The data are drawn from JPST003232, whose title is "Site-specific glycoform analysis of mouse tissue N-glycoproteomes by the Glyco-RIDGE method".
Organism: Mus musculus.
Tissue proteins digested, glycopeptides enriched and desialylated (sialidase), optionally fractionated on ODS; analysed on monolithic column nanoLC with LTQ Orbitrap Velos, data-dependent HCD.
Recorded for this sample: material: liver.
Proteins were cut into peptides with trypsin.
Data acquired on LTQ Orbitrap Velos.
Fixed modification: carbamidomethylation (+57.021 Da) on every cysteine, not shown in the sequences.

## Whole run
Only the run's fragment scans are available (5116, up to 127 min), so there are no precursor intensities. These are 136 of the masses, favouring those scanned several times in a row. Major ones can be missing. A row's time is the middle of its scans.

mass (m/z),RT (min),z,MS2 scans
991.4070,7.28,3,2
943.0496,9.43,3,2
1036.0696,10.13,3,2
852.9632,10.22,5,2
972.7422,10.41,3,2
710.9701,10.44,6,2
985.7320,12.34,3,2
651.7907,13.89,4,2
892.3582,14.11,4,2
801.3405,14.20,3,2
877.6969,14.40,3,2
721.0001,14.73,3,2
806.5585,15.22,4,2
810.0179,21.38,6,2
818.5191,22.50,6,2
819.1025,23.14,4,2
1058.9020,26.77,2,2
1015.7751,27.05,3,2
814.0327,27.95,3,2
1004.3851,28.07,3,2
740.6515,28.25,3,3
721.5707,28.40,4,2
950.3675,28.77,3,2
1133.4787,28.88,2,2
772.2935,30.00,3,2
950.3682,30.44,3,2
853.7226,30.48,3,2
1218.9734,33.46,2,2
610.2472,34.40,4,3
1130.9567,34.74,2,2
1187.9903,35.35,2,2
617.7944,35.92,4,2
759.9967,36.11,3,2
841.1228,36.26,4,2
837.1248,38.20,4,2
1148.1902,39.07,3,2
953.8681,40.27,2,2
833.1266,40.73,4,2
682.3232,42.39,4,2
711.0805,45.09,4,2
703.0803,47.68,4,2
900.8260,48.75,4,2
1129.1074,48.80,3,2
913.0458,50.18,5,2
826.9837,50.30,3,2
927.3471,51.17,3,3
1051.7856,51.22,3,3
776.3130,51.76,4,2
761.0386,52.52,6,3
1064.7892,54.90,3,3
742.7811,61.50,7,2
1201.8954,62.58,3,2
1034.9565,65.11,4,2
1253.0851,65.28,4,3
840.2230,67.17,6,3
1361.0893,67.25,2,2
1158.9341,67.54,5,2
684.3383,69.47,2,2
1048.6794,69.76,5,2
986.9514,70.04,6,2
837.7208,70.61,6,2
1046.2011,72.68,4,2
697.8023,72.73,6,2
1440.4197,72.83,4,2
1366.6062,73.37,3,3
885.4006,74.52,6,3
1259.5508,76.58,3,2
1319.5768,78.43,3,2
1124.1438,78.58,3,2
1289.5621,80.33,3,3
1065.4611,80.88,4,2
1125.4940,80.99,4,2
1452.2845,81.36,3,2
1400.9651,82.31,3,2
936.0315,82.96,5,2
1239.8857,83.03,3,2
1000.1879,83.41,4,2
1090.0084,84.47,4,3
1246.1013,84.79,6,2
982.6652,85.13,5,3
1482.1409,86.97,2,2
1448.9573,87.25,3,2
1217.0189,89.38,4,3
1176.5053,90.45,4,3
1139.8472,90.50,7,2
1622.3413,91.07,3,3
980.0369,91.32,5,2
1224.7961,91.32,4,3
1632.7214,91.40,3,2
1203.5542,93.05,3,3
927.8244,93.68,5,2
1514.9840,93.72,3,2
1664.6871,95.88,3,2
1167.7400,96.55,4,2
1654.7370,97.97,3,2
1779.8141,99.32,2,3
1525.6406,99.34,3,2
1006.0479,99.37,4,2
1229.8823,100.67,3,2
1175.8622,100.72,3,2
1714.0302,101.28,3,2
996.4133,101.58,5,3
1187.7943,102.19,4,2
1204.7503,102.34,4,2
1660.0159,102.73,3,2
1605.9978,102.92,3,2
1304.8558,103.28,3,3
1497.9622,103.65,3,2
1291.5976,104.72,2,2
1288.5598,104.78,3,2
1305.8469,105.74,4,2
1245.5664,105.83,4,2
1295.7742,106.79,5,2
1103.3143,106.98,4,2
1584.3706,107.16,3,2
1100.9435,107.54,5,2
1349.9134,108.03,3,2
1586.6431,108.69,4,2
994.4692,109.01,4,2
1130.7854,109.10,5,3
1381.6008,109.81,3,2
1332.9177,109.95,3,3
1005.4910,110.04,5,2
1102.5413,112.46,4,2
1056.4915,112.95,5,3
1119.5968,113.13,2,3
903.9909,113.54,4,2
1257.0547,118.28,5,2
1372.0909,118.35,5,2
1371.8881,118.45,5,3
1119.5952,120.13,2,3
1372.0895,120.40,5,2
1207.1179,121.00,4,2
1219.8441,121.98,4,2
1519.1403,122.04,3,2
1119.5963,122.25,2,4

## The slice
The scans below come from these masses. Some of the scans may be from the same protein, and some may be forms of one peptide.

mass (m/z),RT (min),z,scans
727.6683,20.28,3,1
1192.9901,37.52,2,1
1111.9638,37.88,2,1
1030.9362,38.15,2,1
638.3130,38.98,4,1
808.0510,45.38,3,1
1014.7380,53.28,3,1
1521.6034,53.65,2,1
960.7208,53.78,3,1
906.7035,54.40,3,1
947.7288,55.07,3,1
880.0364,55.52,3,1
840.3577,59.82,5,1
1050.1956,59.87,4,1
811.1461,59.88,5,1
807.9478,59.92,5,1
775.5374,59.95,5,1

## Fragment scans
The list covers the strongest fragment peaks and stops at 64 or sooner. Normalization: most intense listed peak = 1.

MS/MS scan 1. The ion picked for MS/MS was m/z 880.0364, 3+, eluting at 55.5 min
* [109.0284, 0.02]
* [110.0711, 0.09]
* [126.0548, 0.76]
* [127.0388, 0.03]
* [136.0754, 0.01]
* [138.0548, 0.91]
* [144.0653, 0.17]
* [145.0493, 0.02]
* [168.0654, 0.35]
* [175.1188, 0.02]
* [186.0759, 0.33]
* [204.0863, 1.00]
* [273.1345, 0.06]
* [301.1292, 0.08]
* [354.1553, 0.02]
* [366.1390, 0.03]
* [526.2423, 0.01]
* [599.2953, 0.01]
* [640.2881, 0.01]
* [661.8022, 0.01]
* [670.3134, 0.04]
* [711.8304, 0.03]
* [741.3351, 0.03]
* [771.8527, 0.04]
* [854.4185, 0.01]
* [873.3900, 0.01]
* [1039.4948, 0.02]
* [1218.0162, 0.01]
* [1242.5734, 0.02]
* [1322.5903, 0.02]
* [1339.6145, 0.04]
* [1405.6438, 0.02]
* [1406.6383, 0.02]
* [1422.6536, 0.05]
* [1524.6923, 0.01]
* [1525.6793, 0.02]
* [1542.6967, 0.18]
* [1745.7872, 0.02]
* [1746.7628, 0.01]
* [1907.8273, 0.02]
Best hit: HYAN(HexNAc4Hex3)ITNGMYR (confidence 0.90)
Protein: N-fatty-acyl-amino acid synthase/hydrolase PM20D1 (Pm20d1, Q8C165)
Peak labels: y1 = 175.1188 | y4 = 526.2423 | y5 = 640.2881 | y6 = 741.3351 | y7 = 854.4185 | y9 = 1039.4948 | b2 = 301.1292 | b5 = 599.2953 | b3-H2O = 354.1553 | a2 = 273.1345 | ox HexNAc fragment = 138.0548 | ox HexNAc fragment = 144.0653 | ox HexNAc-2H2O = 168.0654 | ox HexNAc-H2O = 186.0759 | ox HexNAc = 204.0863 | ox HexHexNAc = 366.1390 | Y0^2 = 670.3134 | Y1^2 = 771.8527 | Y2^2 = 873.3900 | Y0 = 1339.6145 | Y1 = 1542.6967 | Y2 = 1745.7872 | Y3 = 1907.8273 | H immonium = 110.0711 | Y immonium = 136.0754

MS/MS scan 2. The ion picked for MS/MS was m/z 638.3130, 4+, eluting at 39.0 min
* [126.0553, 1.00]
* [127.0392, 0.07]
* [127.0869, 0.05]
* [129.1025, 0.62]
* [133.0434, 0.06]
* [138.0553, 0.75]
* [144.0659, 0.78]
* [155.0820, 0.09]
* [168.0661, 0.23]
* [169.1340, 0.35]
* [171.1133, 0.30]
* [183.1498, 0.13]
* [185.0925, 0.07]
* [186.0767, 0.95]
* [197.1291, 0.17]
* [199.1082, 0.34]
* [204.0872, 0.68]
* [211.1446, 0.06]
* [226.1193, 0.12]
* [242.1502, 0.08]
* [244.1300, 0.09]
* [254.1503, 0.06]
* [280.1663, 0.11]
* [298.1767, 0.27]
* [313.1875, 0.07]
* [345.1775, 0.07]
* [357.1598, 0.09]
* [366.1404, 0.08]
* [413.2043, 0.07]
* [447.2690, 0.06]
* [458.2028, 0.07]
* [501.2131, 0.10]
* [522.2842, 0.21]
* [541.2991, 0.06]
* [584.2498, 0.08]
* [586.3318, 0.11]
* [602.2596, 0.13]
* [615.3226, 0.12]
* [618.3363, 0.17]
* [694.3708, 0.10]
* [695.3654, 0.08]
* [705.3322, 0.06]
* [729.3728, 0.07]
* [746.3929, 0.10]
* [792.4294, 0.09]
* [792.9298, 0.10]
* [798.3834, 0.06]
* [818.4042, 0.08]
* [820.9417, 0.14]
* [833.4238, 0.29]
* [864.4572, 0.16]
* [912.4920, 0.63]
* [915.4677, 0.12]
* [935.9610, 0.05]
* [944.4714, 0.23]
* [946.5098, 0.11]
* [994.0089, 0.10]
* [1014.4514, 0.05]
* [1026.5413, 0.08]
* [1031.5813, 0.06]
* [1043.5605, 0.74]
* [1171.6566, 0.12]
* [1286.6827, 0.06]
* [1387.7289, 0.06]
Best hit: no peptide assigned

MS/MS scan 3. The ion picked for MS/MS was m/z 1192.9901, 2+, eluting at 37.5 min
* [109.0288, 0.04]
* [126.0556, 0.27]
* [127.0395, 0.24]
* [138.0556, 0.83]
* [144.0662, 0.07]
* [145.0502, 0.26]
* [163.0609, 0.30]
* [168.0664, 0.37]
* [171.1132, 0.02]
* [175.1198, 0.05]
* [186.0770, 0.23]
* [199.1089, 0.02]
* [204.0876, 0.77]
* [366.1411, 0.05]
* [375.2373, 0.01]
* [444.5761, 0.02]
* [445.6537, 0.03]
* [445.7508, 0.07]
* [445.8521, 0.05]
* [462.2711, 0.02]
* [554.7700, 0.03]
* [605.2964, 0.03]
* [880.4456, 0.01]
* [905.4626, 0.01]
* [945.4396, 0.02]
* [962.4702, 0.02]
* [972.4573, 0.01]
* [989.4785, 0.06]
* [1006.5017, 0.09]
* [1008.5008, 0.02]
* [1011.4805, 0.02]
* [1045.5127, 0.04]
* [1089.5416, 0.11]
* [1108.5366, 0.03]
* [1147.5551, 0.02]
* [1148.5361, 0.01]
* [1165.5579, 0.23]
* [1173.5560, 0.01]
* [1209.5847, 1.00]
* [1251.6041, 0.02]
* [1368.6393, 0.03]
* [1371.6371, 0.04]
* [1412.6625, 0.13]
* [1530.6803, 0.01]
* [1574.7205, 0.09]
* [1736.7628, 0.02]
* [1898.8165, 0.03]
Best hit: TPMTN(HexNAc2Hex6)SSIR (confidence 0.90)
Protein: N-acetylglucosamine-6-sulfatase (Gns, Q8BFR4)
Peak labels: y1 = 175.1198 | y3 = 375.2373 | y4 = 462.2711 | y8 = 905.4626 | b2 = 199.1089 | a2 = 171.1132 | ox HexNAc fragment = 138.0556 | ox HexNAc fragment = 144.0662 | ox HexNAc-2H2O = 168.0664 | ox HexNAc-H2O = 186.0770 | ox HexNAc = 204.0876 | ox HexHexNAc = 366.1411 | Y1^2 = 605.2964 | Y0 = 1006.5017 | Y1 = 1209.5847 | Y2 = 1412.6625 | Y3 = 1574.7205 | Y4 = 1736.7628 | Y5 = 1898.8165

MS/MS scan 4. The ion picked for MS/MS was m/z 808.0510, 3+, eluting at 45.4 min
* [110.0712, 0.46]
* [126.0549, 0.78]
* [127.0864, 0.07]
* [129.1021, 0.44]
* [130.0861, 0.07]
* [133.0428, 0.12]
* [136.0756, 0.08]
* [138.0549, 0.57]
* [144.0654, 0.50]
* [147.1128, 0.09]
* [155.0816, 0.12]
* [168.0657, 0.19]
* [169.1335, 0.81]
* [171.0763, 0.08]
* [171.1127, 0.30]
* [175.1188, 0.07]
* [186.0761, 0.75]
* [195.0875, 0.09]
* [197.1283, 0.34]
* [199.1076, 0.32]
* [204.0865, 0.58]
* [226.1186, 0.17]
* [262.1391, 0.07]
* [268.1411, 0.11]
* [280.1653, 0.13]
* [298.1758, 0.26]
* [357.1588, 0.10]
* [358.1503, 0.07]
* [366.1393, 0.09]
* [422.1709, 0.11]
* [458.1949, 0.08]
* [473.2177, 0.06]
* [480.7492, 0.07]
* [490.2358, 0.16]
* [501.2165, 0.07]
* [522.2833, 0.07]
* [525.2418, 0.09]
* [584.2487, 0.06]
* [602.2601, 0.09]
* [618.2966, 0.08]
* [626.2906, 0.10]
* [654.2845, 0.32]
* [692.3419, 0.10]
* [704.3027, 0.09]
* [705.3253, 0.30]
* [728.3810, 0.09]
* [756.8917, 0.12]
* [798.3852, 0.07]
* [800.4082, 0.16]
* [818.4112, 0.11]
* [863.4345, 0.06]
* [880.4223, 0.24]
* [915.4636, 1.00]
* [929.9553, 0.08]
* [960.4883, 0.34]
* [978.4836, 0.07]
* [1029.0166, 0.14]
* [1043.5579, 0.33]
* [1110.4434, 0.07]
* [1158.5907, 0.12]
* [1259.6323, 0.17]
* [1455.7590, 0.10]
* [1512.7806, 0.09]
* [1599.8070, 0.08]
Best hit: TPVCSGPVTDKPLSQGNSGR with O-linked sugar of composition HexNAc1Hex1 (+365.132 Da); the site is not settled (confidence 0.90)
Protein: SPARC-related modular calcium-binding protein 1 (Smoc1, Q8BLY1)
Peak labels: y1 = 175.1188 | y5 = 490.2358 | y6 = 618.2966 | y7 = 705.3253 | y8 = 818.4112 | y9 = 915.4636 | y10 = 1043.5579 | y10^2 = 522.2833 | y11 = 1158.5907 | y12 = 1259.6323 | y14 = 1455.7590 | y14^2 = 728.3810 | y15 = 1512.7806 | y15^2 = 756.8917 | y16 = 1599.8070 | y16^2 = 800.4082 | y17^2 = 880.4223 | y18^2 = 929.9553 | y19^2 = 978.4836 | b2 = 199.1076 | b3 = 298.1758 | b6 = 602.2601 | b8 = 798.3852 | b3-H2O = 280.1653 | b6-H2O = 584.2487 | a2 = 171.1127 | ox HexNAc fragment = 138.0549 | ox HexNAc fragment = 144.0654 | ox HexNAc-2H2O = 168.0657 | ox HexNAc-H2O = 186.0761 | ox HexNAc = 204.0865 | ox HexHexNAc = 366.1393 | Y0^2 = 1029.0166 | int. GP-CO = 127.0864 | int. GP = 155.0816 | int. PV-CO = 169.1335 | int. PV = 197.1283 | int. PVC = 357.1588 | C(cam) immonium = 133.0428

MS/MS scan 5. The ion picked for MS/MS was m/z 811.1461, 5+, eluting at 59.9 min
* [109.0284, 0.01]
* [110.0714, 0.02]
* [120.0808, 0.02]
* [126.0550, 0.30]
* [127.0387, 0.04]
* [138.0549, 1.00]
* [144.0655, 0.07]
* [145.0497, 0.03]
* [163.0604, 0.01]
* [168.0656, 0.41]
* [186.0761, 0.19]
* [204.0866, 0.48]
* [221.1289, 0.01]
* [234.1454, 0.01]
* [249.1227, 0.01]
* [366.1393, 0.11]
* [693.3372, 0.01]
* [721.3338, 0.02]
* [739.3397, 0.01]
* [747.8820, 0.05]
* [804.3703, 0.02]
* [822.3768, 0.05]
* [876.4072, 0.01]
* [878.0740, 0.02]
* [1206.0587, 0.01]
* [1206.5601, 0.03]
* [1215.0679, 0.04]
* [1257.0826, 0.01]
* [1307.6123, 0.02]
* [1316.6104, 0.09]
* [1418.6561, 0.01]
Best hit: unidentified

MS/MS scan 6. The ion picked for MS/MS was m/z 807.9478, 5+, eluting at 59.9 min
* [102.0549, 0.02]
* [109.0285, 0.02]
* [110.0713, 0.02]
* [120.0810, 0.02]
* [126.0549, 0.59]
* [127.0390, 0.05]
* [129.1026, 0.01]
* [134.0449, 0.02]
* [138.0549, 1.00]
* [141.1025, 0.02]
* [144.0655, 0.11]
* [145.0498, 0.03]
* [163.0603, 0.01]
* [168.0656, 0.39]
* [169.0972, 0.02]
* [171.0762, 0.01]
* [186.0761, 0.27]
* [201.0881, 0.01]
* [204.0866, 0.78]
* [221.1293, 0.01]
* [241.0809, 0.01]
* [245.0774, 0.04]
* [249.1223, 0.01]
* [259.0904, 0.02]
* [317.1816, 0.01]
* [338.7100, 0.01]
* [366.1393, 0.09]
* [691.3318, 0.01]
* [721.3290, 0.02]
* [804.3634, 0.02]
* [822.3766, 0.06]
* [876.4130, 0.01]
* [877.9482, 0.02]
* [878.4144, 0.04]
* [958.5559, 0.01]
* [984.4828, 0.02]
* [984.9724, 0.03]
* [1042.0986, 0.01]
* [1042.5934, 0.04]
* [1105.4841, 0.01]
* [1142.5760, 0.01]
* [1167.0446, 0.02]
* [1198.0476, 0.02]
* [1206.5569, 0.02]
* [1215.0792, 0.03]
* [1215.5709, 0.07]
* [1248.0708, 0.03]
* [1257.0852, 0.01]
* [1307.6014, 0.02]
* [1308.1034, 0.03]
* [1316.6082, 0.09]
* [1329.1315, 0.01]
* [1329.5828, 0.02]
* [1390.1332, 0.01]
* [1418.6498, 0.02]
Best hit: FTFTSHTPGEHQICLHSNSTK plus an N-glycan near 1607 Da; its composition is open (confidence 0.90)
Protein: Transmembrane emp24 domain-containing protein 9 (Tmed9, Q99KF1)
Peak labels: b2 = 249.1223 | b6 = 721.3290 | b7 = 822.3766 | b10 = 1105.4841 | y1-H2O = 129.1026 | y3-H2O = 317.1816 | y11-NH3 = 1307.6014 | b7-H2O = 804.3634 | a2 = 221.1293 | ox HexNAc fragment = 138.0549 | ox HexNAc fragment = 144.0655 | ox HexNAc-2H2O = 168.0656 | ox HexNAc-H2O = 186.0761 | ox HexNAc = 204.0866 | ox HexHexNAc = 366.1393 | Y0^2 = 1215.0792 | Y1^2 = 1316.6082 | E immonium = 102.0549 | H immonium = 110.0713 | F immonium = 120.0810 | Y0^2 13C = 1215.5709

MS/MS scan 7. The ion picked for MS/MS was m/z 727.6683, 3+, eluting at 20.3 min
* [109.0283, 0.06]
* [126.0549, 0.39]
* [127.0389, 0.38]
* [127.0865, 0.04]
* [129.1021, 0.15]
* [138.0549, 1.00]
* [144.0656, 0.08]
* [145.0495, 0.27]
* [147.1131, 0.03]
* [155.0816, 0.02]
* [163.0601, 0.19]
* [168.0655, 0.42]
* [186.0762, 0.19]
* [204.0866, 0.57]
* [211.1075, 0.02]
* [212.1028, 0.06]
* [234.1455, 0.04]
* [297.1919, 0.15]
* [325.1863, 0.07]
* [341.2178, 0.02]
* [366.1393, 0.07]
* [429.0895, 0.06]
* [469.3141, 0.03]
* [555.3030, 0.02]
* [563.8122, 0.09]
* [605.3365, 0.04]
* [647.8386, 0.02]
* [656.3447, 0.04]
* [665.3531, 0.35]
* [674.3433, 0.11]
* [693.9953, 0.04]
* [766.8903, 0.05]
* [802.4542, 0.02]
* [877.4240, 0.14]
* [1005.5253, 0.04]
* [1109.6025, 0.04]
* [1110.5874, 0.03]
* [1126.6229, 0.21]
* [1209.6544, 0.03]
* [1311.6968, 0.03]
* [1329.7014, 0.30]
Best hit: GPGIKPN(HexNAc2Hex4)QTSK (confidence 0.90)
Protein: N-acetylglucosamine-6-sulfatase (Gns, Q8BFR4)
Peak labels: y1 = 147.1131 | y2 = 234.1455 | y6 = 674.3433 | y7 = 802.4542 | b2 = 155.0816 | b3 = 212.1028 | b4 = 325.1863 | y1-H2O = 129.1021 | y6-H2O = 656.3447 | a2 = 127.0865 | a4 = 297.1919 | ox HexNAc fragment = 138.0549 | ox HexNAc fragment = 144.0656 | ox HexNAc-2H2O = 168.0655 | ox HexNAc-H2O = 186.0762 | ox HexNAc = 204.0866 | ox HexHexNAc = 366.1393 | Y0^2 = 563.8122 | Y1^2 = 665.3531 | Y2^2 = 766.8903 | Y0 = 1126.6229 | Y1 = 1329.7014

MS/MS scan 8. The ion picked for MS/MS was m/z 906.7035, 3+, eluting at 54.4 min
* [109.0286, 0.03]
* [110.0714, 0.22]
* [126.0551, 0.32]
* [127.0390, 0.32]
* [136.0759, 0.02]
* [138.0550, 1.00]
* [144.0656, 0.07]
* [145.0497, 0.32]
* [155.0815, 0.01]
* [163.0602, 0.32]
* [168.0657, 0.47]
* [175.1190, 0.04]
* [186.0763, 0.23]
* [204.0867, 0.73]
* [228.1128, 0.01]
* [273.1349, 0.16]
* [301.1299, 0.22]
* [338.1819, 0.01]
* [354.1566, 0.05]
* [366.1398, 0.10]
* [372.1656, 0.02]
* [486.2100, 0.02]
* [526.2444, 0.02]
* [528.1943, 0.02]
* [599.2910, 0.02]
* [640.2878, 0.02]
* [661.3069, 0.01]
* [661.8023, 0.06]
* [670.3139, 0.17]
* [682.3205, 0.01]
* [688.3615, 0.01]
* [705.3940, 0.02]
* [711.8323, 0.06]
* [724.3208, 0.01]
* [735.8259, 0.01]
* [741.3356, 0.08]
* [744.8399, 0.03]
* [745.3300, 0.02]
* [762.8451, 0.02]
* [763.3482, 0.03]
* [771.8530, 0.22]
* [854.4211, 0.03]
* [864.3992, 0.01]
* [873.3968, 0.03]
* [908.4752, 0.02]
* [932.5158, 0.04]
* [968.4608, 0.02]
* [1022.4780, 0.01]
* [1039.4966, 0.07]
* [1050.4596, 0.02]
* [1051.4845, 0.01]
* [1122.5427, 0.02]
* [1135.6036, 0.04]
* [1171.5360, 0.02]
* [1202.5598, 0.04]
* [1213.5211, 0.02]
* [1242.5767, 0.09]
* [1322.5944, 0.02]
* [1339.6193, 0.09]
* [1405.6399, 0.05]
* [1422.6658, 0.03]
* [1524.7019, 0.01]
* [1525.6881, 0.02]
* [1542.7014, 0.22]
Best hit: HYAN(HexNAc2Hex6)ITNGMYR (confidence 0.90)
Protein: N-fatty-acyl-amino acid synthase/hydrolase PM20D1 (Pm20d1, Q8C165)
Peak labels: y1 = 175.1190 | y2 = 338.1819 | y4 = 526.2444 | y5 = 640.2878 | y6 = 741.3356 | y7 = 854.4211 | y8 = 968.4608 | y9 = 1039.4966 | y10 = 1202.5598 | b2 = 301.1299 | b3 = 372.1656 | b4 = 486.2100 | b5 = 599.2910 | y9-NH3 = 1022.4780 | b3-H2O = 354.1566 | a2 = 273.1349 | ox HexNAc fragment = 138.0550 | ox HexNAc fragment = 144.0656 | ox HexNAc-2H2O = 168.0657 | ox HexNAc-H2O = 186.0763 | ox HexNAc = 204.0867 | ox HexHexNAc = 366.1398 | ox Hex2HexNAc = 528.1943 | Y0^2 = 670.3139 | Y1^2 = 771.8530 | Y2^2 = 873.3968 | Y0 = 1339.6193 | Y1 = 1542.7014 | H immonium = 110.0714 | Y immonium = 136.0759

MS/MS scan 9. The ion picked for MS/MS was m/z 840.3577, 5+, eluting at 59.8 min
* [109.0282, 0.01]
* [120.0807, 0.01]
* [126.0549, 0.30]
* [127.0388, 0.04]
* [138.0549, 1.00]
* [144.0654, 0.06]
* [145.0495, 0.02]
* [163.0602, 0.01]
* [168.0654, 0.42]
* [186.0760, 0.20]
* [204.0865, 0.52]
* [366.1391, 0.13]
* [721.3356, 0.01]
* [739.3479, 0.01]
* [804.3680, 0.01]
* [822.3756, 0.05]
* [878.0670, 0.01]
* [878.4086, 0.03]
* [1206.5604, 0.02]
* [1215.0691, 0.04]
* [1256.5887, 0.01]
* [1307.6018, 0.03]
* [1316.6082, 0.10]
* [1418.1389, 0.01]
Best hit: unknown

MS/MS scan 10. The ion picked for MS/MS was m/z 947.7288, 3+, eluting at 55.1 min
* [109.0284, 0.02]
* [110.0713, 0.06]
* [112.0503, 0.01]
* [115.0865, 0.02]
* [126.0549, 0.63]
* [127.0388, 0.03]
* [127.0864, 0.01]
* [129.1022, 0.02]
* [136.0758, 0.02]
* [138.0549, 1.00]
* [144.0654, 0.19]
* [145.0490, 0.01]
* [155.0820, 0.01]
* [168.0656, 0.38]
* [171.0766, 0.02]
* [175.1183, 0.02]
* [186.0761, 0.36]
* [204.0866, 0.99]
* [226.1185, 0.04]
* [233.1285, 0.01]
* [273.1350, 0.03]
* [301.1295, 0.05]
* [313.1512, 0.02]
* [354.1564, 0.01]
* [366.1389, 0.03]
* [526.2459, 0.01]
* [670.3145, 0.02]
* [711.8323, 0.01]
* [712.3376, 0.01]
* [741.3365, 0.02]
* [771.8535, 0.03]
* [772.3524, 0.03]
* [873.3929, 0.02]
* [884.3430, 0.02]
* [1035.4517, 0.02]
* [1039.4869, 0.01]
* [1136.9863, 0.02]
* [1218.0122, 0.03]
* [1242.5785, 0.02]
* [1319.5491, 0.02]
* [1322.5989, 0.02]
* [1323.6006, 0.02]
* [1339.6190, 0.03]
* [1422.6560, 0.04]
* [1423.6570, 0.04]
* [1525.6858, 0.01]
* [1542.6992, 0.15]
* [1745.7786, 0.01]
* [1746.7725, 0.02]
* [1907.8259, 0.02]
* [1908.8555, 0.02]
Best hit: HYAN(HexNAc5Hex3)ITNGMYR (confidence 0.90)
Protein: N-fatty-acyl-amino acid synthase/hydrolase PM20D1 (Pm20d1, Q8C165)
Peak labels: y1 = 175.1183 | y4 = 526.2459 | y6 = 741.3365 | y9 = 1039.4869 | b2 = 301.1295 | b3-H2O = 354.1564 | a2 = 273.1350 | ox HexNAc fragment = 138.0549 | ox HexNAc fragment = 144.0654 | ox HexNAc-2H2O = 168.0656 | ox HexNAc-H2O = 186.0761 | ox HexNAc = 204.0866 | ox HexHexNAc = 366.1389 | Y0^2 = 670.3145 | Y1^2 = 771.8535 | Y2^2 = 873.3929 | Y4^2 = 1035.4517 | Y0 = 1339.6190 | Y1 = 1542.6992 | Y2 = 1745.7786 | Y3 = 1907.8259 | H immonium = 110.0713 | Y immonium = 136.0758 | Y1^2 13C = 772.3524 | Y2 13C = 1746.7725

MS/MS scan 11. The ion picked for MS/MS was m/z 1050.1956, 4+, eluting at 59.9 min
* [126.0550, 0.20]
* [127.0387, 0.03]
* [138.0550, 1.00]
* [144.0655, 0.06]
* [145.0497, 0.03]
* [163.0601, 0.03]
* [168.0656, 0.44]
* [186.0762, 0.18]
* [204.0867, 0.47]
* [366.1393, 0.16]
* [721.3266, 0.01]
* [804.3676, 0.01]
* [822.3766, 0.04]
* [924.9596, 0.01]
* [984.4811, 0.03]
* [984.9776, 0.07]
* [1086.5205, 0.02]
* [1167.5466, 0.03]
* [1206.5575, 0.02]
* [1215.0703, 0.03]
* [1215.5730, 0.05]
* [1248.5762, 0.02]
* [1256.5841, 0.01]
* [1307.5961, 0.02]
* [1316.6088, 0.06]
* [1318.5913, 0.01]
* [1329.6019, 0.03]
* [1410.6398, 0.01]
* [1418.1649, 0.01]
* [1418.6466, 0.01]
Best hit: none found

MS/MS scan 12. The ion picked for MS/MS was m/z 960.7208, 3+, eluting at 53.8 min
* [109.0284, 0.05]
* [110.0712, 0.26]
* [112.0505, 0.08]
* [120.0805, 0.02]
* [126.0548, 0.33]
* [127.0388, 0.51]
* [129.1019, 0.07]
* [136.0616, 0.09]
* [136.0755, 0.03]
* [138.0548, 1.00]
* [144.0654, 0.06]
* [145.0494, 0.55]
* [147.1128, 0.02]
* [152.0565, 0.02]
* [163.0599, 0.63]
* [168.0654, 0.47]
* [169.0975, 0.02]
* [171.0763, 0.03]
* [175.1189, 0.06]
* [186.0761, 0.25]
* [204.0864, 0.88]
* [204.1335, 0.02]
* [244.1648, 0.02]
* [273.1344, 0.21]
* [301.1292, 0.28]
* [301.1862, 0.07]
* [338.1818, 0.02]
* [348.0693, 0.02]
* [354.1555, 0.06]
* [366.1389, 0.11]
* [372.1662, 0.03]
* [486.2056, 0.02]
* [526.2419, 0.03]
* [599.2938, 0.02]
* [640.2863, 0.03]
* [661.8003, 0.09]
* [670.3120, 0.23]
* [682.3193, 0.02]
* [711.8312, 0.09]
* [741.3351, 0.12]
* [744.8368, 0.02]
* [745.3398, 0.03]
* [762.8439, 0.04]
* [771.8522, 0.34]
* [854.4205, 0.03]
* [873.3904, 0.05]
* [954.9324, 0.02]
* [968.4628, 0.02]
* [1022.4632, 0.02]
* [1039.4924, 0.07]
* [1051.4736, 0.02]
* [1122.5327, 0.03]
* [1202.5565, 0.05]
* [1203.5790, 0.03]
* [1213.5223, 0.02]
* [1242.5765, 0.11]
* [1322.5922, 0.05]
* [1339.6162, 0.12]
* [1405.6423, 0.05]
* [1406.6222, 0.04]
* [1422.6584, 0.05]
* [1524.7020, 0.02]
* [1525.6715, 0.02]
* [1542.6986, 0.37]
Best hit: HYAN(HexNAc2Hex7)ITNGMYR (confidence 0.90)
Protein: N-fatty-acyl-amino acid synthase/hydrolase PM20D1 (Pm20d1, Q8C165)
Peak labels: y1 = 175.1189 | y2 = 338.1818 | y4 = 526.2419 | y5 = 640.2863 | y6 = 741.3351 | y7 = 854.4205 | y8 = 968.4628 | y9 = 1039.4924 | y10 = 1202.5565 | b2 = 301.1292 | b3 = 372.1662 | b4 = 486.2056 | b5 = 599.2938 | y9-NH3 = 1022.4632 | b3-H2O = 354.1555 | a2 = 273.1344 | ox HexNAc fragment = 138.0548 | ox HexNAc fragment = 144.0654 | ox HexNAc-2H2O = 168.0654 | ox HexNAc-H2O = 186.0761 | ox HexNAc = 204.0864 | ox HexHexNAc = 366.1389 | Y0^2 = 670.3120 | Y1^2 = 771.8522 | Y2^2 = 873.3904 | Y0 = 1339.6162 | Y1 = 1542.6986 | H immonium = 110.0712 | Y immonium = 136.0755

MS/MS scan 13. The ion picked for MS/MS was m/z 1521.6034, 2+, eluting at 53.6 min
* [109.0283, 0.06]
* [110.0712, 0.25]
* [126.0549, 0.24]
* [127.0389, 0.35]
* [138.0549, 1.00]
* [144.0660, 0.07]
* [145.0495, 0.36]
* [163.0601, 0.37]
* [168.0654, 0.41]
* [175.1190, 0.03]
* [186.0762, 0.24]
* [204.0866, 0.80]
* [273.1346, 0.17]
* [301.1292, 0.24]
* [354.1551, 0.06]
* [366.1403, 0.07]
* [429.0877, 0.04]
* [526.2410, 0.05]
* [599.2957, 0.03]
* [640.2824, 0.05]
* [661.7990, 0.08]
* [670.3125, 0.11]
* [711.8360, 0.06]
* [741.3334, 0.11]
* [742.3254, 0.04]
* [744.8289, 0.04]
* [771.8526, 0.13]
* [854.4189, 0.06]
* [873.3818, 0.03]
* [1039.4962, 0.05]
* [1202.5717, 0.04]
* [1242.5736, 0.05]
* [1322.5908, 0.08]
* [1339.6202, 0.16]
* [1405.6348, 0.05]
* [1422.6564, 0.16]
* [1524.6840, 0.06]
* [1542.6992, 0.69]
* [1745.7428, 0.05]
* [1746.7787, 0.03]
Best hit: HYAN(HexNAc2Hex8)ITNGMYR (confidence 0.90)
Protein: N-fatty-acyl-amino acid synthase/hydrolase PM20D1 (Pm20d1, Q8C165)
Peak labels: y1 = 175.1190 | y4 = 526.2410 | y5 = 640.2824 | y6 = 741.3334 | y7 = 854.4189 | y9 = 1039.4962 | y10 = 1202.5717 | b2 = 301.1292 | b5 = 599.2957 | b3-H2O = 354.1551 | a2 = 273.1346 | ox HexNAc fragment = 138.0549 | ox HexNAc fragment = 144.0660 | ox HexNAc-2H2O = 168.0654 | ox HexNAc-H2O = 186.0762 | ox HexNAc = 204.0866 | ox HexHexNAc = 366.1403 | Y0^2 = 670.3125 | Y1^2 = 771.8526 | Y0 = 1339.6202 | Y1 = 1542.6992 | H immonium = 110.0712

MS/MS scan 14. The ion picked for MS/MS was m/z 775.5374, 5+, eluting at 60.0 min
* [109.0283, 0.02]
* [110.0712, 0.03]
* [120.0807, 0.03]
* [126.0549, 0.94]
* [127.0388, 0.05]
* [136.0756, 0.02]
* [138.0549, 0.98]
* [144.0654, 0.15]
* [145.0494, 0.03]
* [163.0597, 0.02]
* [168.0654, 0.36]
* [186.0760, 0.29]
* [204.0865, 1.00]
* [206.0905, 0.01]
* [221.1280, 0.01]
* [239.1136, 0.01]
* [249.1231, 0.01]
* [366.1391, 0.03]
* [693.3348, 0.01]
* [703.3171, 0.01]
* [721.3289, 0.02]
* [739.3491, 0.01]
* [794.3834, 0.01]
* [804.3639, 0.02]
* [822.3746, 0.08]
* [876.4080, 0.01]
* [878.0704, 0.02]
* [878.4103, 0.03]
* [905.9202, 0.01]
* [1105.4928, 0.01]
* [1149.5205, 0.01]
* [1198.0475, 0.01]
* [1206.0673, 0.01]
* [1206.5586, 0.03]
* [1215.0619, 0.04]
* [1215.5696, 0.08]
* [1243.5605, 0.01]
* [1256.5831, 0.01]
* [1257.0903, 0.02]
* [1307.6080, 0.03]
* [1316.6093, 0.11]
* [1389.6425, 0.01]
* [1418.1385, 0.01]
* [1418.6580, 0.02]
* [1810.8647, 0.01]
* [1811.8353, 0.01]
Best hit: FTFTSHTPGEHQICLHSN(HexNAc4Hex3Fuc1)STK (confidence 0.90)
Protein: Transmembrane emp24 domain-containing protein 9 (Tmed9, Q99KF1)
Peak labels: b2 = 249.1231 | b6 = 721.3289 | b7 = 822.3746 | b10 = 1105.4928 | y11-NH3 = 1307.6080 | b6-H2O = 703.3171 | b7-H2O = 804.3639 | a2 = 221.1280 | a6 = 693.3348 | a7 = 794.3834 | ox HexNAc fragment = 138.0549 | ox HexNAc fragment = 144.0654 | ox HexNAc-2H2O = 168.0654 | ox HexNAc-H2O = 186.0760 | ox HexNAc = 204.0865 | ox HexHexNAc = 366.1391 | Y1^3 = 878.0704 | Y0^2 = 1215.0619 | Y1^2 = 1316.6093 | Y1+Fuc^2 = 1389.6425 | Y2^2 = 1418.1385 | int. HT = 239.1136 | H immonium = 110.0712 | F immonium = 120.0807 | Y1^3 13C = 878.4103 | Y0^2 13C = 1215.5696

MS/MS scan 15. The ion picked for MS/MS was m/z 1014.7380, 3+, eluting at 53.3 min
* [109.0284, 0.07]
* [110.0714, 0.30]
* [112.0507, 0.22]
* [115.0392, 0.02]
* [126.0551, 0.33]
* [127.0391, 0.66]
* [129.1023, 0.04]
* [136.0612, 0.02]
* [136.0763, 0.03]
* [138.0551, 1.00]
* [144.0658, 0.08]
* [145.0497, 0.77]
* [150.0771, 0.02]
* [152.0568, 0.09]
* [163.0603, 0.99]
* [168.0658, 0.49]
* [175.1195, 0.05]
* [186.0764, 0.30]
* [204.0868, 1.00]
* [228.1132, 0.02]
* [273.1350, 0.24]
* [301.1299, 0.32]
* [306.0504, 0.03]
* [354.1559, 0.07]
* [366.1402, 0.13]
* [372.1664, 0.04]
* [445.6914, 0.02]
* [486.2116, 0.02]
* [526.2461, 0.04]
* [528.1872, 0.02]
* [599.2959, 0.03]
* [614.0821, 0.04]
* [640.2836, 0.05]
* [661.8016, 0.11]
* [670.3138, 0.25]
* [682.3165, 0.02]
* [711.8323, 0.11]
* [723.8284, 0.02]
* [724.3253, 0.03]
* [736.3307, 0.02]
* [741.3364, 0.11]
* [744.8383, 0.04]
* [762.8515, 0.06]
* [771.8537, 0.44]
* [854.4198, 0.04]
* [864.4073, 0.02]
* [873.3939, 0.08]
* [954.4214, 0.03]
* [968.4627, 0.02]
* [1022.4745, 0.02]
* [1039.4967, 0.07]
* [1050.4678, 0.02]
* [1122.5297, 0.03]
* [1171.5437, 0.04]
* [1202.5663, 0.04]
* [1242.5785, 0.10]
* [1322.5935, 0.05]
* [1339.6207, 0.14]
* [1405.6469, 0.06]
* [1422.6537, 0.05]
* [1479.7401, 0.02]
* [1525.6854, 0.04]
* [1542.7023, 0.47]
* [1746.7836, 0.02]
Best hit: HYAN(HexNAc2Hex8)ITNGMYR (confidence 0.90)
Protein: N-fatty-acyl-amino acid synthase/hydrolase PM20D1 (Pm20d1, Q8C165)
Peak labels: y1 = 175.1195 | y4 = 526.2461 | y5 = 640.2836 | y6 = 741.3364 | y7 = 854.4198 | y8 = 968.4627 | y9 = 1039.4967 | y10 = 1202.5663 | b2 = 301.1299 | b3 = 372.1664 | b4 = 486.2116 | b5 = 599.2959 | y9-NH3 = 1022.4745 | b3-H2O = 354.1559 | a2 = 273.1350 | ox HexNAc fragment = 138.0551 | ox HexNAc fragment = 144.0658 | ox HexNAc-2H2O = 168.0658 | ox HexNAc-H2O = 186.0764 | ox HexNAc = 204.0868 | ox HexHexNAc = 366.1402 | ox Hex2HexNAc = 528.1872 | Y0^2 = 670.3138 | Y1^2 = 771.8537 | Y2^2 = 873.3939 | Y3^2 = 954.4214 | Y0 = 1339.6207 | Y1 = 1542.7023 | H immonium = 110.0714 | Y immonium = 136.0763

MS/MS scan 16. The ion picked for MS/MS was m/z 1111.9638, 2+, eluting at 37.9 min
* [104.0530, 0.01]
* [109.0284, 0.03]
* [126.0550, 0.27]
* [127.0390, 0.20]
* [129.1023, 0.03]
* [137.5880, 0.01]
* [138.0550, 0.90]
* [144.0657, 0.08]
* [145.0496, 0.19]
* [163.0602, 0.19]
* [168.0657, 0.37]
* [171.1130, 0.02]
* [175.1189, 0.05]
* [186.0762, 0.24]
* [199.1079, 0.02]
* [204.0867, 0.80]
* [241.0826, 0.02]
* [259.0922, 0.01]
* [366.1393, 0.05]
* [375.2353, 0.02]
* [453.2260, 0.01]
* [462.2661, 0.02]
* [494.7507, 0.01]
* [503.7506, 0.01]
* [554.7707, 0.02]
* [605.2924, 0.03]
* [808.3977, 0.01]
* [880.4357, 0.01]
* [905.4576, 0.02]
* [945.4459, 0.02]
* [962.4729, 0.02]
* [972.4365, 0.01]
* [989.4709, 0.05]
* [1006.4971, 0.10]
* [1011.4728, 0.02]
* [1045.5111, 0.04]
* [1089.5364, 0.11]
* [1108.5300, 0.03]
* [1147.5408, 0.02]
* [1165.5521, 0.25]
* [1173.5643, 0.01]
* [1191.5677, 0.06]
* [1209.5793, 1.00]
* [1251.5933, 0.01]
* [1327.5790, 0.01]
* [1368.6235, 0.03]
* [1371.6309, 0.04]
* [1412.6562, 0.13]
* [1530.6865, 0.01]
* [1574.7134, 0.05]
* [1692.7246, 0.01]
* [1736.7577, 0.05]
Best hit: TPMTN(HexNAc2Hex5)SSIR (confidence 0.90)
Protein: N-acetylglucosamine-6-sulfatase (Gns, Q8BFR4)
Peak labels: y1 = 175.1189 | y3 = 375.2353 | y4 = 462.2661 | y7 = 808.3977 | y8 = 905.4576 | y8^2 = 453.2260 | b2 = 199.1079 | a2 = 171.1130 | ox HexNAc fragment = 138.0550 | ox HexNAc fragment = 144.0657 | ox HexNAc-2H2O = 168.0657 | ox HexNAc-H2O = 186.0762 | ox HexNAc = 204.0867 | ox HexHexNAc = 366.1393 | Y0^2 = 503.7506 | Y1^2 = 605.2924 | Y0 = 1006.4971 | Y1 = 1209.5793 | Y2 = 1412.6562 | Y3 = 1574.7134 | Y4 = 1736.7577 | M immonium = 104.0530

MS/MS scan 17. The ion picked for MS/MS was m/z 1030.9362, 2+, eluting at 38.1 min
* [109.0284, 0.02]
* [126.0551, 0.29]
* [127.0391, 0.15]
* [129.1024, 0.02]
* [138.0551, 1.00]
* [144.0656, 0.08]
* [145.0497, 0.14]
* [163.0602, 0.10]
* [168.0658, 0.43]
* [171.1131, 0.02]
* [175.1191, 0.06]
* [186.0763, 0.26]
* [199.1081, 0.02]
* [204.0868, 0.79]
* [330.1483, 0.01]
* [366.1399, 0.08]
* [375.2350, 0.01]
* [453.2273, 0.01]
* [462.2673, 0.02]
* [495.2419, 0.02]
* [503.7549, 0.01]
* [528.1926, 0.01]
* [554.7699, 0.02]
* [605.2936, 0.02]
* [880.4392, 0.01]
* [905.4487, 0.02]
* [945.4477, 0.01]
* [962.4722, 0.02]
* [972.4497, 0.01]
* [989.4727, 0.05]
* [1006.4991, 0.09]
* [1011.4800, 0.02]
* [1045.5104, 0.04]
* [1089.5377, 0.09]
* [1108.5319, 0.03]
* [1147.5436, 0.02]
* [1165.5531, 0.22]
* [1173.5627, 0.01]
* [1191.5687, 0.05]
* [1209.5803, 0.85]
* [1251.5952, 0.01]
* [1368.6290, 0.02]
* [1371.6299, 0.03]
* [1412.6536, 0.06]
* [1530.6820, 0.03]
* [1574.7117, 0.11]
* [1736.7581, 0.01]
Best hit: TPMTN(HexNAc2Hex4)SSIR (confidence 0.90)
Protein: N-acetylglucosamine-6-sulfatase (Gns, Q8BFR4)
Peak labels: y1 = 175.1191 | y3 = 375.2350 | y4 = 462.2673 | y8 = 905.4487 | y8^2 = 453.2273 | b2 = 199.1081 | b3 = 330.1483 | a2 = 171.1131 | ox HexNAc fragment = 138.0551 | ox HexNAc fragment = 144.0656 | ox HexNAc-2H2O = 168.0658 | ox HexNAc-H2O = 186.0763 | ox HexNAc = 204.0868 | ox HexHexNAc = 366.1399 | Y0^2 = 503.7549 | ox Hex2HexNAc = 528.1926 | Y1^2 = 605.2936 | Y0 = 1006.4991 | Y1 = 1209.5803 | Y2 = 1412.6536 | Y3 = 1574.7117 | Y4 = 1736.7581

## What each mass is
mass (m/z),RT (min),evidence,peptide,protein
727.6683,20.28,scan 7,GPGIKPN(HexNAc2Hex4)QTSK,Gns
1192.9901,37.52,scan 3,TPMTN(HexNAc2Hex6)SSIR,Gns
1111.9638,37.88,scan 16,TPMTN(HexNAc2Hex5)SSIR,Gns
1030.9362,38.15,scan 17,TPMTN(HexNAc2Hex4)SSIR,Gns
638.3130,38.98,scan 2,not assigned,-
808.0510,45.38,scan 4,"TPVCSGPVTDKPLSQGNSGR, carrying O-linked sugar of composition HexNAc1Hex1 (+365.132 Da) at an undetermined site",Smoc1
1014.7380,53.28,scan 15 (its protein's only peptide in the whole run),HYAN(HexNAc2Hex8)ITNGMYR,Pm20d1 (rests on one peptide)
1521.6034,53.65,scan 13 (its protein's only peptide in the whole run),HYAN(HexNAc2Hex8)ITNGMYR,Pm20d1 (rests on one peptide)
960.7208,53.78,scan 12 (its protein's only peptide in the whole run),HYAN(HexNAc2Hex7)ITNGMYR,Pm20d1 (rests on one peptide)
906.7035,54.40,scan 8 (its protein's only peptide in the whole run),HYAN(HexNAc2Hex6)ITNGMYR,Pm20d1 (rests on one peptide)
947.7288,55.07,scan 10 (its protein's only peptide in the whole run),HYAN(HexNAc5Hex3)ITNGMYR,Pm20d1 (rests on one peptide)
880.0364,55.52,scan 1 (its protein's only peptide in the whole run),HYAN(HexNAc4Hex3)ITNGMYR,Pm20d1 (rests on one peptide)
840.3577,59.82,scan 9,not assigned,-
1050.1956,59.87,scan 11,not assigned,-
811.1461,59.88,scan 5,not assigned,-
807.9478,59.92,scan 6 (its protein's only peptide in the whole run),FTFTSHTPGEHQICLHSNSTK plus an N-glycan near 1607 Da; its composition is open,Tmed9 (rests on one peptide)
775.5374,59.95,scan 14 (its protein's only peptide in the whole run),FTFTSHTPGEHQICLHSN(HexNAc4Hex3Fuc1)STK,Tmed9 (rests on one peptide)

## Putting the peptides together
- Scans 3, 7, 16 and 17: 2 peptides of N-acetylglucosamine-6-sulfatase (Gns, Q8BFR4). These scans cover residues 267-275 and 348-358 of its 544 residues.